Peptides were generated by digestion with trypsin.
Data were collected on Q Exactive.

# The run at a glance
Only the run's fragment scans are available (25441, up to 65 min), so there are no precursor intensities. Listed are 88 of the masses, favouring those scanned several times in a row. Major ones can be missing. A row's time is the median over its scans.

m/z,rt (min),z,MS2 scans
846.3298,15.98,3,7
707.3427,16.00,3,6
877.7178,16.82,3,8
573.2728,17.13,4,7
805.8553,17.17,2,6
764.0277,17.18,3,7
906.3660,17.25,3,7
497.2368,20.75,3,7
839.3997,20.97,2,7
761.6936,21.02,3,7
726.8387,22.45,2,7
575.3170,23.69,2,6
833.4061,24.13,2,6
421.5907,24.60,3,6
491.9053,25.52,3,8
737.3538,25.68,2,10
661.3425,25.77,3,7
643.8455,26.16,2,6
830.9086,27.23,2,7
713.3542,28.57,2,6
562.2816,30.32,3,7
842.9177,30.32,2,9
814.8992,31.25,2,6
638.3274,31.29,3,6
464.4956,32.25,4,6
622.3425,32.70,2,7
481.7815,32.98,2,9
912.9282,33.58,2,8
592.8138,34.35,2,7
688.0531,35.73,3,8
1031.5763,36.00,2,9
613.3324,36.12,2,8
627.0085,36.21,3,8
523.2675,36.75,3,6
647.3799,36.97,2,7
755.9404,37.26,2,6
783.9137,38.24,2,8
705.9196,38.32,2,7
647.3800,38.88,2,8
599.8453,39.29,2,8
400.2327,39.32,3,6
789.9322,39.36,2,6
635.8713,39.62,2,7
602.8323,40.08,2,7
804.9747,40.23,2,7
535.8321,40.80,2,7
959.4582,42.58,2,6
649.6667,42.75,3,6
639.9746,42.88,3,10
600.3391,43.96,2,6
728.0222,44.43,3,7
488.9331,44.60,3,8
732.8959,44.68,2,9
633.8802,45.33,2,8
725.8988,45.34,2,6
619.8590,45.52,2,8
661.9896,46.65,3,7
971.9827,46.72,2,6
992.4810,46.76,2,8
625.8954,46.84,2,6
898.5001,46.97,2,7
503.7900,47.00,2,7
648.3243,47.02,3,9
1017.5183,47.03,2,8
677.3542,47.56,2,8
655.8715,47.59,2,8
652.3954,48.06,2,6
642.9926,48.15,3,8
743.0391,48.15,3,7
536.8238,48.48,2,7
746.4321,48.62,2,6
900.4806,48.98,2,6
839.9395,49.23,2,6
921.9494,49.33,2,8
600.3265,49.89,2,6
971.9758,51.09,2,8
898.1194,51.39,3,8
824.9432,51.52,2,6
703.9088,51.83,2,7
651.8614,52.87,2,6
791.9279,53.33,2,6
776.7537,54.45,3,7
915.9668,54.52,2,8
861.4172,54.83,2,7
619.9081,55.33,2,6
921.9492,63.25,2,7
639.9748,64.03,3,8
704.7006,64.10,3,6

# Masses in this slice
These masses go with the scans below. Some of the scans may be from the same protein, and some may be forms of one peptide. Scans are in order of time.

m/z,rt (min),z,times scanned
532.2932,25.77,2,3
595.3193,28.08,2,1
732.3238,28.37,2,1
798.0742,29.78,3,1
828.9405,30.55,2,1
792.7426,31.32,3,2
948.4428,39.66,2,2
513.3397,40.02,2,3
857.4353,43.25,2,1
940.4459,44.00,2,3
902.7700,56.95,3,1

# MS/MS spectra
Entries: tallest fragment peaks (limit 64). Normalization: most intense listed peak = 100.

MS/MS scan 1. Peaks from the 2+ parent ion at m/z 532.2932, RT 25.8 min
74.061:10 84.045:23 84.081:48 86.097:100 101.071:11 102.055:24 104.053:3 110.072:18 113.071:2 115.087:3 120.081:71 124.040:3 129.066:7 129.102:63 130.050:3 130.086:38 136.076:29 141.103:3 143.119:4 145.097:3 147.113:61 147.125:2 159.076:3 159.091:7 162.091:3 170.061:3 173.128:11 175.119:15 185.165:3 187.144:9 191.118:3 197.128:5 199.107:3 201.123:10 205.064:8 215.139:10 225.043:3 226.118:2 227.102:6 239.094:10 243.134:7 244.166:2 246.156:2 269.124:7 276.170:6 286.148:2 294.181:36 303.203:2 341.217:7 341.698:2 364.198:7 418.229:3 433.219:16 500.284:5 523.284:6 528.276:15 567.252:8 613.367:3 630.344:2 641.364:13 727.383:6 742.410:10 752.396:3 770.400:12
Potential peptides: {"ERLELEFK": "secure, 98%"}
Peak identities:
74.061 10 unknown
84.045 23 immonium E-H2O
84.081 48 immonium K-NH3
86.097 100 immonium L/I
101.071 11 unknown
102.055 24 a1
104.053 3 unknown
110.072 18 unknown
113.071 2 unknown
115.087 3 unknown
120.081 71 immonium F
124.040 3 unknown
129.066 7 unknown
129.102 63 y1-H2O
130.050 3 unknown
130.086 38 y1-NH3
136.076 29 unknown
141.103 3 unknown
143.119 4 unknown
145.097 3 unknown
147.113 61 y1
147.125 2 unknown
159.076 3 unknown
159.091 7 unknown
162.091 3 unknown
170.061 3 unknown
173.128 11 unknown
175.119 15 unknown
185.165 3 unknown
187.144 9 unknown
191.118 3 unknown
197.128 5 unknown
199.107 3 unknown
201.123 10 unknown
205.064 8 unknown
215.139 10 int LE-CO
225.043 3 unknown
226.118 2 unknown
227.102 6 unknown
239.094 10 unknown
243.134 7 int LE
244.166 2 unknown
246.156 2 unknown
269.124 7 b2-NH3
276.170 6 y2-H2O
286.148 2 b2
294.181 36 y2
303.203 2 unknown
341.217 7 unknown
341.698 2 unknown
364.198 7 unknown
418.229 3 unknown
433.219 16 unknown
500.284 5 a4
523.284 6 prec-H2O++
528.276 15 b4
567.252 8 unknown
613.367 3 a5
630.344 2 unknown
641.364 13 b5
727.383 6 unknown
742.410 10 a6
752.396 3 b6-H2O
770.400 12 b6

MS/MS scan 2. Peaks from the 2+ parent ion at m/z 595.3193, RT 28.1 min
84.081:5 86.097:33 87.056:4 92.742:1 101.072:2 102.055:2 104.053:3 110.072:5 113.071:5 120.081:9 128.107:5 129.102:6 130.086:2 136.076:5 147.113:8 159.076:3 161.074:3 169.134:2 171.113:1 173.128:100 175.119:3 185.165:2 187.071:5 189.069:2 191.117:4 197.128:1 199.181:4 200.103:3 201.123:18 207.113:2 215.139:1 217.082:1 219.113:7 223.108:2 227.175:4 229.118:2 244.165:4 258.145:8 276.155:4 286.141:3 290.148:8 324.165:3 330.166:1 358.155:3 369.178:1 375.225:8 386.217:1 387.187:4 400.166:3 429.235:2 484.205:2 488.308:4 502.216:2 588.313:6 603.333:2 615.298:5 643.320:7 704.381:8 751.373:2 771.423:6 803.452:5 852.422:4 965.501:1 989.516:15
Potential peptides: {"SIGEVTDIVEK": "secure, 99%"}
Peak identities:
84.081 5 immonium K-NH3
86.097 33 immonium L/I
87.056 4 unknown
92.742 1 unknown
101.072 2 unknown
102.055 2 immonium E
104.053 3 unknown
110.072 5 unknown
113.071 5 unknown
120.081 9 unknown
128.107 5 unknown
129.102 6 y1-H2O
130.086 2 y1-NH3
136.076 5 unknown
147.113 8 y1
159.076 3 int GE-CO
161.074 3 unknown
169.134 2 unknown
171.113 1 int IG
173.128 100 a2
175.119 3 unknown
185.165 2 unknown
187.071 5 int GE
189.069 2 unknown
191.117 4 unknown
197.128 1 unknown
199.181 4 unknown
200.103 3 unknown
201.123 18 b2
207.113 2 unknown
215.139 1 unknown
217.082 1 int TD
219.113 7 unknown
223.108 2 unknown
227.175 4 unknown
229.118 2 int EV
244.165 4 unknown
258.145 8 b3
276.155 4 y2
286.141 3 int GEV
290.148 8 unknown
324.165 3 unknown
330.166 1 int EVT
358.155 3 unknown
369.178 1 b4-H2O
375.225 8 y3
386.217 1 unknown
387.187 4 b4
400.166 3 unknown
429.235 2 int VTDI
484.205 2 unknown
488.308 4 y4
502.216 2 unknown
588.313 6 unknown
603.333 2 y5
615.298 5 unknown
643.320 7 unknown
704.381 8 y6
751.373 2 unknown
771.423 6 unknown
803.452 5 y7
852.422 4 unknown
965.501 1 unknown
989.516 15 y9

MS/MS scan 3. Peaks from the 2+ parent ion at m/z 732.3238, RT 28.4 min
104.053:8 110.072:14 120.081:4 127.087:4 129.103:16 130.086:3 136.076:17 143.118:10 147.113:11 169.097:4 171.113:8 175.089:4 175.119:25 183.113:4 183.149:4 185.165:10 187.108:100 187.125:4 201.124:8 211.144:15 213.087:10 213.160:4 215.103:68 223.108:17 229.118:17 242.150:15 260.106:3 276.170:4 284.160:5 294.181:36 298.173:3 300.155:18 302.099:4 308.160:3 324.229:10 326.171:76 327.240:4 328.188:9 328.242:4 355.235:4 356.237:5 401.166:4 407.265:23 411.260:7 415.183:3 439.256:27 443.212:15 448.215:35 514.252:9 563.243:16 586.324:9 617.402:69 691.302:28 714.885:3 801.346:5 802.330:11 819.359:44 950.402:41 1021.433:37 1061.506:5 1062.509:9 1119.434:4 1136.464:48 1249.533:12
Potential peptides: {"DVLDAMQQDSGER": "secure, 99%"}
Peak identities:
104.053 8 immonium M
110.072 14 unknown
120.081 4 unknown
127.087 4 unknown
129.103 16 unknown
130.086 3 unknown
136.076 17 unknown
143.118 10 unknown
147.113 11 unknown
169.097 4 unknown
171.113 8 unknown
175.089 4 unknown
175.119 25 y1
183.113 4 unknown
183.149 4 unknown
185.165 10 int VL-CO
187.108 100 a2
187.125 4 unknown
201.124 8 int LD-CO
211.144 15 unknown
213.087 10 unknown
213.160 4 int VL
215.103 68 b2
223.108 17 unknown
229.118 17 int LD
242.150 15 unknown
260.106 3 int MQ
276.170 4 unknown
284.160 5 unknown
294.181 36 unknown
298.173 3 unknown
300.155 18 int LDA
302.099 4 unknown
308.160 3 unknown
324.229 10 unknown
326.171 76 unknown
327.240 4 unknown
328.188 9 b3
328.242 4 unknown
355.235 4 unknown
356.237 5 unknown
401.166 4 unknown
407.265 23 unknown
411.260 7 unknown
415.183 3 unknown
439.256 27 unknown
443.212 15 b4
448.215 35 y4
514.252 9 b5
563.243 16 y5
586.324 9 unknown
617.402 69 unknown
691.302 28 y6
714.885 3 unknown
801.346 5 y7-H2O
802.330 11 y7-NH3
819.359 44 y7
950.402 41 y8
1021.433 37 y9
1061.506 5 unknown
1062.509 9 unknown
1119.434 4 y10-NH3
1136.464 48 y10
1249.533 12 unknown

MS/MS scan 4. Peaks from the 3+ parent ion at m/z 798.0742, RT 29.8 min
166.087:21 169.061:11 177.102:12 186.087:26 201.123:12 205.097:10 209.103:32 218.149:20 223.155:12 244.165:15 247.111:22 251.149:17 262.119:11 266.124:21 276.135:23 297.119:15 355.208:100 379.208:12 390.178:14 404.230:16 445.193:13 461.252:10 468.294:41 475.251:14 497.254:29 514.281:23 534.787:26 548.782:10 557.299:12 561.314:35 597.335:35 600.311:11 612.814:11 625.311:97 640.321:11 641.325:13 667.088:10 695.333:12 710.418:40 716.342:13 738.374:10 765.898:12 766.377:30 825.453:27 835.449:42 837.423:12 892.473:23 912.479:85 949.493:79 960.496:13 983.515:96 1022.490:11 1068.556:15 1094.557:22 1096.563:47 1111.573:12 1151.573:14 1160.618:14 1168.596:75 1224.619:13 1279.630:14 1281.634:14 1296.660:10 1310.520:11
Potential peptides: {"VM(ox)IHQPLGGFQGQASDIEIHAK": "secure, 99%"}
Peak identities:
166.087 21 unknown
169.061 11 unknown
177.102 12 int GF-CO
186.087 26 int QG
201.123 12 y2-NH3
205.097 10 int GF
209.103 32 int HA
218.149 20 y2
223.155 12 int IH-CO
244.165 15 unknown
247.111 22 b2
251.149 17 int IH
262.119 11 int GGF
266.124 21 int HQ
276.135 23 int FQ
297.119 15 unknown
355.208 100 y3
379.208 12 int IHQ
390.178 14 int GGFQ
404.230 16 unknown
445.193 13 int SDIE
461.252 10 unknown
468.294 41 y4
475.251 14 b9++
497.254 29 b4
514.281 23 unknown
534.787 26 unknown
548.782 10 b10++
557.299 12 unknown
561.314 35 b5-CH4SO
597.335 35 y5
600.311 11 int PLGGFQ
612.814 11 b11++
625.311 97 b5
640.321 11 y12-NH3++
641.325 13 b12++
667.088 10 unknown
695.333 12 unknown
710.418 40 y6
716.342 13 unknown
738.374 10 unknown
765.898 12 unknown
766.377 30 unknown
825.453 27 y7
835.449 42 b7
837.423 12 unknown
892.473 23 b8
912.479 85 y8
949.493 79 b9
960.496 13 unknown
983.515 96 y9
1022.490 11 unknown
1068.556 15 unknown
1094.557 22 y10-NH3
1096.563 47 b10
1111.573 12 y10
1151.573 14 y11-NH3
1160.618 14 b11-CH4SO
1168.596 75 y11
1224.619 13 b11
1279.630 14 y12-NH3
1281.634 14 b12
1296.660 10 y12
1310.520 11 unknown

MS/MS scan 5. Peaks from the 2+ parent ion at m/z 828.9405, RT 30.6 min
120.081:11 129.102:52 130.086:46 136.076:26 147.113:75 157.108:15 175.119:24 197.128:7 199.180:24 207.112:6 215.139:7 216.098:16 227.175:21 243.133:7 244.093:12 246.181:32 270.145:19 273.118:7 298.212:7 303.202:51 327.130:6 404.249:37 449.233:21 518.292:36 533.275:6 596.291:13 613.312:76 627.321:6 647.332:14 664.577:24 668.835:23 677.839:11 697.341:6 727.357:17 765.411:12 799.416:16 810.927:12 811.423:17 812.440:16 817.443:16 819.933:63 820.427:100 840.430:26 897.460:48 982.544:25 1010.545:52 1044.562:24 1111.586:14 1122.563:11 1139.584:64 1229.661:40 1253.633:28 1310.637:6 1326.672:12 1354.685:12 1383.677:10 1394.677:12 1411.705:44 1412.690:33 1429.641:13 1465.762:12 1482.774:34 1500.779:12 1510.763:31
Potential peptides: {"RPMLDNLGLENTGVK": "secure, 99%"}
Peak identities:
120.081 11 unknown
129.102 52 y1-H2O
130.086 46 y1-NH3
136.076 26 unknown
147.113 75 y1
157.108 15 unknown
175.119 24 unknown
197.128 7 unknown
199.180 24 unknown
207.112 6 unknown
215.139 7 int LE-CO
216.098 16 int NT
227.175 21 unknown
243.133 7 int LE
244.093 12 int EN
246.181 32 y2
270.145 19 unknown
273.118 7 int NTG
298.212 7 unknown
303.202 51 y3
327.130 6 unknown
404.249 37 y4
449.233 21 b8++
518.292 36 y5
533.275 6 unknown
596.291 13 b5-NH3
613.312 76 b5
627.321 6 b11++
647.332 14 y6
664.577 24 unknown
668.835 23 b12-H2O++
677.839 11 b12++
697.341 6 b13-H2O++
727.357 17 b6
765.411 12 unknown
799.416 16 unknown
810.927 12 unknown
811.423 17 unknown
812.440 16 a7
817.443 16 y8
819.933 63 prec-H2O++
820.427 100 prec-NH3++
840.430 26 b7
897.460 48 b8
982.544 25 a9
1010.545 52 b9
1044.562 24 y10
1111.586 14 a10
1122.563 11 b10-NH3
1139.584 64 b10
1229.661 40 unknown
1253.633 28 b11
1310.637 6 unknown
1326.672 12 unknown
1354.685 12 b12
1383.677 10 unknown
1394.677 12 b13-NH3
1411.705 44 b13
1412.690 33 unknown
1429.641 13 unknown
1465.762 12 unknown
1482.774 34 y14-H2O
1500.779 12 y14
1510.763 31 b14

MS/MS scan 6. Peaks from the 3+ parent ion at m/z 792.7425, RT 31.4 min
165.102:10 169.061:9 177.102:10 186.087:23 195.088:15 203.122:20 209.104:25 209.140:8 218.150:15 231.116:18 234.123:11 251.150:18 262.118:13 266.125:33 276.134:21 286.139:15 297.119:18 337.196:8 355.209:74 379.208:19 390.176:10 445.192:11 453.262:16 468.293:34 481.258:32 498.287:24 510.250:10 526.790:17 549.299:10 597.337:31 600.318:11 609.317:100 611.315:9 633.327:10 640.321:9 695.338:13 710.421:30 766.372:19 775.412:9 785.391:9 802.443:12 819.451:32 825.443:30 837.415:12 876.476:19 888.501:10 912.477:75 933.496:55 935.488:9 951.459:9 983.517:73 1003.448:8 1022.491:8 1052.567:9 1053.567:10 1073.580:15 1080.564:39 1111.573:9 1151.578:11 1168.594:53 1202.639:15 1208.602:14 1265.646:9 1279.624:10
Against scan 4, this peptide measures about 16.00 Da lighter. Shared peaks include scan 4's y4, y5, y6, y7, y8, y9, y10 and y11. Shifted by that mass: scan 4's b2 to 231.116, b4 to 481.258, b5 to 609.317, b7 to 819.451, b8 to 876.476.
Potential peptides: {"VMIHQPLGGFQGQASDIEIHAK": "secure, 99%"}
Peak identities:
165.102 10 unknown
169.061 9 unknown
177.102 10 unknown
186.087 23 int QG
195.088 15 unknown
203.122 20 a2
209.104 25 int HA
209.140 8 unknown
218.150 15 y2
231.116 18 b2
234.123 11 unknown
251.150 18 int IH
262.118 13 int GGF
266.125 33 int HQ
276.134 21 int FQ
286.139 15 unknown
297.119 18 unknown
337.196 8 y3-H2O
355.209 74 y3
379.208 19 int IHQ
390.176 10 int GGFQ
445.192 11 int SDIE
453.262 16 a4
468.293 34 y4
481.258 32 b4
498.287 24 unknown
510.250 10 int MIHQ
526.790 17 unknown
549.299 10 unknown
597.337 31 y5
600.318 11 int PLGGFQ
609.317 100 b5
611.315 9 unknown
633.327 10 b12++
640.321 9 y12-NH3++
695.338 13 unknown
710.421 30 y6
766.372 19 unknown
775.412 9 unknown
785.391 9 unknown
802.443 12 unknown
819.451 32 b7
825.443 30 y7
837.415 12 unknown
876.476 19 b8
888.501 10 unknown
912.477 75 y8
933.496 55 b9
935.488 9 unknown
951.459 9 unknown
983.517 73 y9
1003.448 8 unknown
1022.491 8 unknown
1052.567 9 a10
1053.567 10 a10 isotope
1073.580 15 unknown
1080.564 39 b10
1111.573 9 y10
1151.578 11 y11-NH3
1168.594 53 y11
1202.639 15 unknown
1208.602 14 unknown
1265.646 9 b12
1279.624 10 y12-NH3

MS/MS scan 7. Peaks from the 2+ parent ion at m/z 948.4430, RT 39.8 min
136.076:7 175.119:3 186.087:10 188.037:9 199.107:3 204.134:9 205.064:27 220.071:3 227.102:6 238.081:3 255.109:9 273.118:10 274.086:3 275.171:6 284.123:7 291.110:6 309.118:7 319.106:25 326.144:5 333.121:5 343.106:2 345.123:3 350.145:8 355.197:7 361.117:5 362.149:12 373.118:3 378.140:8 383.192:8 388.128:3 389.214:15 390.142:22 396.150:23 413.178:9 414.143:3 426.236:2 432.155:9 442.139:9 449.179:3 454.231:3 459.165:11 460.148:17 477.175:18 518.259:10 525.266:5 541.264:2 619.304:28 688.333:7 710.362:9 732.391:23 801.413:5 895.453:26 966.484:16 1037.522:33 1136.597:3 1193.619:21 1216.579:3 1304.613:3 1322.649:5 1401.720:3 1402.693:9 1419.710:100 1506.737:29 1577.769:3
Potential peptides: {"GM(ox)NASPEGVAAYLTENAGK": "secure, 99%"}
Peak identities:
136.076 7 immonium Y
175.119 3 unknown
186.087 10 int NA
188.037 9 unknown
199.107 3 int PE-CO
204.134 9 y2
205.064 27 b2
220.071 3 unknown
227.102 6 int PE
238.081 3 unknown
255.109 9 b3-CH4SO
273.118 10 int NAS
274.086 3 unknown
275.171 6 y3
284.123 7 int PEG
291.110 6 a3
309.118 7 unknown
319.106 25 b3
326.144 5 b4-CH4SO
333.121 5 int M(ox)NA
343.106 2 unknown
345.123 3 unknown
350.145 8 unknown
355.197 7 unknown
361.117 5 unknown
362.149 12 a4
373.118 3 b4-NH3
378.140 8 unknown
383.192 8 int PEGV
388.128 3 unknown
389.214 15 y4
390.142 22 b4
396.150 23 unknown
413.178 9 b5-CH4SO
414.143 3 unknown
426.236 2 unknown
432.155 9 unknown
442.139 9 unknown
449.179 3 a5
454.231 3 int PEGVA
459.165 11 b5-H2O
460.148 17 b5-NH3
477.175 18 b5
518.259 10 y5
525.266 5 int PEGVAA
541.264 2 unknown
619.304 28 y6
688.333 7 unknown
710.362 9 y14++
732.391 23 y7
801.413 5 unknown
895.453 26 y8
966.484 16 y9
1037.522 33 y10
1136.597 3 y11
1193.619 21 y12
1216.579 3 unknown
1304.613 3 unknown
1322.649 5 y13
1401.720 3 y14-H2O
1402.693 9 y14-NH3
1419.710 100 y14
1506.737 29 y15
1577.769 3 y16

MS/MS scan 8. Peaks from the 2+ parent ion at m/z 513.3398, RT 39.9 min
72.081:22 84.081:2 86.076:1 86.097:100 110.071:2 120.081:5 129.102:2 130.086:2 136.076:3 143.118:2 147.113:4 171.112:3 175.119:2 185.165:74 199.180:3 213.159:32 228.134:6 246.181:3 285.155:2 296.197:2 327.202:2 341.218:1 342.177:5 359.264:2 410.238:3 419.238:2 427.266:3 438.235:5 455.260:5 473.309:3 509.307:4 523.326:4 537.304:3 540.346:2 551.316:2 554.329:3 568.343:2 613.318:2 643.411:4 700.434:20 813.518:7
Potential peptides: {"LVIGGLNLVK": "secure, 99%"}
Peak identities:
72.081 22 immonium V
84.081 2 immonium K-NH3
86.076 1 unknown
86.097 100 immonium L/I
110.071 2 unknown
120.081 5 unknown
129.102 2 y1-H2O
130.086 2 y1-NH3
136.076 3 unknown
143.118 2 int IG-CO
147.113 4 y1
171.112 3 int IG
175.119 2 unknown
185.165 74 a2
199.180 3 unknown
213.159 32 b2
228.134 6 int LN
246.181 3 y2
285.155 2 int GLN
296.197 2 unknown
327.202 2 int NLV
341.218 1 int LNL
342.177 5 int GGLN
359.264 2 y3
410.238 3 unknown
419.238 2 unknown
427.266 3 unknown
438.235 5 unknown
455.260 5 unknown
473.309 3 y4
509.307 4 unknown
523.326 4 unknown
537.304 3 unknown
540.346 2 unknown
551.316 2 unknown
554.329 3 unknown
568.343 2 unknown
613.318 2 unknown
643.411 4 y6
700.434 20 y7
813.518 7 y8

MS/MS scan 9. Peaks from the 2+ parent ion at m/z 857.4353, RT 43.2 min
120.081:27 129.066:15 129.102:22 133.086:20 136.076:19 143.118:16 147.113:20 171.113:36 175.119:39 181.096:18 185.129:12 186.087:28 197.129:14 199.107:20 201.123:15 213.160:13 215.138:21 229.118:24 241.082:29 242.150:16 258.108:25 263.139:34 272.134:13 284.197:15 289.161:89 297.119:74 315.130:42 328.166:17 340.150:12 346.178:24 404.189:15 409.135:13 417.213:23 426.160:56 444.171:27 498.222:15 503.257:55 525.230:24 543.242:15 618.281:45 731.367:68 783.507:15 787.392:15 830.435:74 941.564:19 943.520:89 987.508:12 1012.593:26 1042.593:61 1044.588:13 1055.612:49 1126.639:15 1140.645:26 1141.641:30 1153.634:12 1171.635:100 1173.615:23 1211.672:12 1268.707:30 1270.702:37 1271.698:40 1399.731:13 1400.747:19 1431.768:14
Potential peptides: {"EGQEVEVLVLDVDNR": "secure, 99%"}
Peak identities:
120.081 27 unknown
129.066 15 unknown
129.102 22 unknown
133.086 20 unknown
136.076 19 unknown
143.118 16 unknown
147.113 20 unknown
171.113 36 unknown
175.119 39 y1
181.096 18 unknown
185.129 12 unknown
186.087 28 int GQ
197.129 14 unknown
199.107 20 unknown
201.123 15 int EV-CO
213.160 13 int VL
215.138 21 unknown
229.118 24 int EV
241.082 29 unknown
242.150 16 unknown
258.108 25 int QE
263.139 34 unknown
272.134 13 y2-NH3
284.197 15 unknown
289.161 89 y2
297.119 74 b3-H2O
315.130 42 b3
328.166 17 unknown
340.150 12 unknown
346.178 24 unknown
404.189 15 y3
409.135 13 unknown
417.213 23 unknown
426.160 56 b4-H2O
444.171 27 b4
498.222 15 unknown
503.257 55 y4
525.230 24 b5-H2O
543.242 15 b5
618.281 45 y5
731.367 68 y6
783.507 15 unknown
787.392 15 unknown
830.435 74 y7
941.564 19 unknown
943.520 89 y8
987.508 12 unknown
1012.593 26 unknown
1042.593 61 y9
1044.588 13 unknown
1055.612 49 unknown
1126.639 15 unknown
1140.645 26 unknown
1141.641 30 unknown
1153.634 12 unknown
1171.635 100 y10
1173.615 23 unknown
1211.672 12 unknown
1268.707 30 unknown
1270.702 37 y11
1271.698 40 y11 isotope
1399.731 13 y12
1400.747 19 y12 isotope
1431.768 14 unknown

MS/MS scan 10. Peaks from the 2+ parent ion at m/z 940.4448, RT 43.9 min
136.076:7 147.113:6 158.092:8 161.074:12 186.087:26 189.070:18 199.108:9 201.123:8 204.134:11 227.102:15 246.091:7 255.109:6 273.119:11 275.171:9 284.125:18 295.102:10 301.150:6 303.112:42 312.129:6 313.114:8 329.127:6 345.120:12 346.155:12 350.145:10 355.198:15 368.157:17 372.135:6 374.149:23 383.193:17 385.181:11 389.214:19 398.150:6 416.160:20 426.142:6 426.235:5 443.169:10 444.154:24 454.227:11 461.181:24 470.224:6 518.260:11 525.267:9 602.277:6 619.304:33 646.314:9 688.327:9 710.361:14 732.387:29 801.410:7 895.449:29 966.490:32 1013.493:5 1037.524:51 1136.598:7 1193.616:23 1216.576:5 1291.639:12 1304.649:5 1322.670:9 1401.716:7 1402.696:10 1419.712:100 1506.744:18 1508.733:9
Compared with scan 7, the neutral mass is about 16.00 Da lighter. Recurring here: scan 7's y9, y10, y11, y12, y13, y14, y14++ and y15. Moved by the same mass: that scan's b2 to 189.070, b3 to 303.112, b4 to 374.149, b5 to 461.181.
Potential peptides: {"GMNASPEGVAAYLTENAGK": "secure, 99%"}
Peak identities:
136.076 7 immonium Y
147.113 6 y1
158.092 8 int NA-CO
161.074 12 a2
186.087 26 int NA
189.070 18 b2
199.108 9 int PE-CO
201.123 8 unknown
204.134 11 y2
227.102 15 int PE
246.091 7 int MN
255.109 6 int NAS-H2O
273.119 11 int NAS
275.171 9 y3
284.125 18 int PEG
295.102 10 unknown
301.150 6 unknown
303.112 42 b3
312.129 6 unknown
313.114 8 unknown
329.127 6 unknown
345.120 12 unknown
346.155 12 a4
350.145 10 unknown
355.198 15 unknown
368.157 17 unknown
372.135 6 unknown
374.149 23 b4
383.193 17 int PEGV
385.181 11 unknown
389.214 19 y4
398.150 6 unknown
416.160 20 unknown
426.142 6 unknown
426.235 5 unknown
443.169 10 b5-H2O
444.154 24 b5-NH3
454.227 11 int PEGVA
461.181 24 b5
470.224 6 unknown
518.260 11 y5
525.267 9 int PEGVAA
602.277 6 y6-NH3
619.304 33 y6
646.314 9 unknown
688.327 9 unknown
710.361 14 y14++
732.387 29 y7
801.410 7 unknown
895.449 29 y8
966.490 32 y9
1013.493 5 unknown
1037.524 51 y10
1136.598 7 y11
1193.616 23 y12
1216.576 5 unknown
1291.639 12 unknown
1304.649 5 y13-H2O
1322.670 9 y13
1401.716 7 unknown
1402.696 10 y14-NH3
1419.712 100 y14
1506.744 18 y15
1508.733 9 unknown

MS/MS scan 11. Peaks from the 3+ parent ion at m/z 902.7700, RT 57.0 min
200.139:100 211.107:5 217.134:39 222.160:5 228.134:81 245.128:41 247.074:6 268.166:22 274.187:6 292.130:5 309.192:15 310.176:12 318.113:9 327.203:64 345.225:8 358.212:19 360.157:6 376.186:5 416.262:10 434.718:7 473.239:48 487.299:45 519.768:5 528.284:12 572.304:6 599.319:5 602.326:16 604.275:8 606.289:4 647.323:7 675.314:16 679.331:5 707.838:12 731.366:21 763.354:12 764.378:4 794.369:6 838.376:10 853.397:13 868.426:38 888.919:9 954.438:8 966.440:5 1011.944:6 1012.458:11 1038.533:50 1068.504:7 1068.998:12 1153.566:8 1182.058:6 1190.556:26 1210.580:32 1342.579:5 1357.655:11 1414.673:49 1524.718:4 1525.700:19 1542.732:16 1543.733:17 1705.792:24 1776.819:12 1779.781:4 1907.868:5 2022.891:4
Potential peptides: {"NLVPFLDMAYQGFGDGIHEDAAAVR": "secure, 99%"}
Peak identities:
200.139 100 a2
211.107 5 b2-NH3
217.134 39 int PF-CO
222.160 5 unknown
228.134 81 b2
245.128 41 int PF
247.074 6 int DM
268.166 22 unknown
274.187 6 y2
292.130 5 int YQ
309.192 15 b3-H2O
310.176 12 b3-NH3
318.113 9 int DMA
327.203 64 b3
345.225 8 y3
358.212 19 int PFL
360.157 6 int LDM
376.186 5 int FLD
416.262 10 y4
434.718 7 y8++
473.239 48 int PFLD
487.299 45 y5
519.768 5 y10++
528.284 12 unknown
572.304 6 unknown
599.319 5 unknown
602.326 16 y6
604.275 8 unknown
606.289 4 unknown
647.323 7 unknown
675.314 16 int PFLDMA
679.331 5 y13++
707.838 12 y14++
731.366 21 y7
763.354 12 y15-NH3++
764.378 4 unknown
794.369 6 unknown
838.376 10 unknown
853.397 13 y16++
868.426 38 y8
888.919 9 y17++
954.438 8 y18++
966.440 5 unknown
1011.944 6 y19++
1012.458 11 unknown
1038.533 50 y10
1068.504 7 y20++
1068.998 12 y20++ isotope
1153.566 8 y11
1182.058 6 unknown
1190.556 26 y22++
1210.580 32 y12
1342.579 5 unknown
1357.655 11 y13
1414.673 49 y14
1524.718 4 y15-H2O
1525.700 19 y15-NH3
1542.732 16 y15
1543.733 17 y15 isotope
1705.792 24 y16
1776.819 12 y17
1779.781 4 unknown
1907.868 5 y18
2022.891 4 y19

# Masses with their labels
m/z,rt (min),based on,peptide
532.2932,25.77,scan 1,ERLELEFK
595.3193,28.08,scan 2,SIGEVTDIVEK
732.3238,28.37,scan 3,DVLDAMQQDSGER
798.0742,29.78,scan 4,VM(ox)IHQPLGGFQGQASDIEIHAK
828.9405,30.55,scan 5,RPMLDNLGLENTGVK
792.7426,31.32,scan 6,VMIHQPLGGFQGQASDIEIHAK
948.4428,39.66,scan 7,GM(ox)NASPEGVAAYLTENAGK
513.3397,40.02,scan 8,LVIGGLNLVK
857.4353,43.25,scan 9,EGQEVEVLVLDVDNR
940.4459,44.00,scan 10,GMNASPEGVAAYLTENAGK
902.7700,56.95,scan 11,NLVPFLDMAYQGFGDGIHEDAAAVR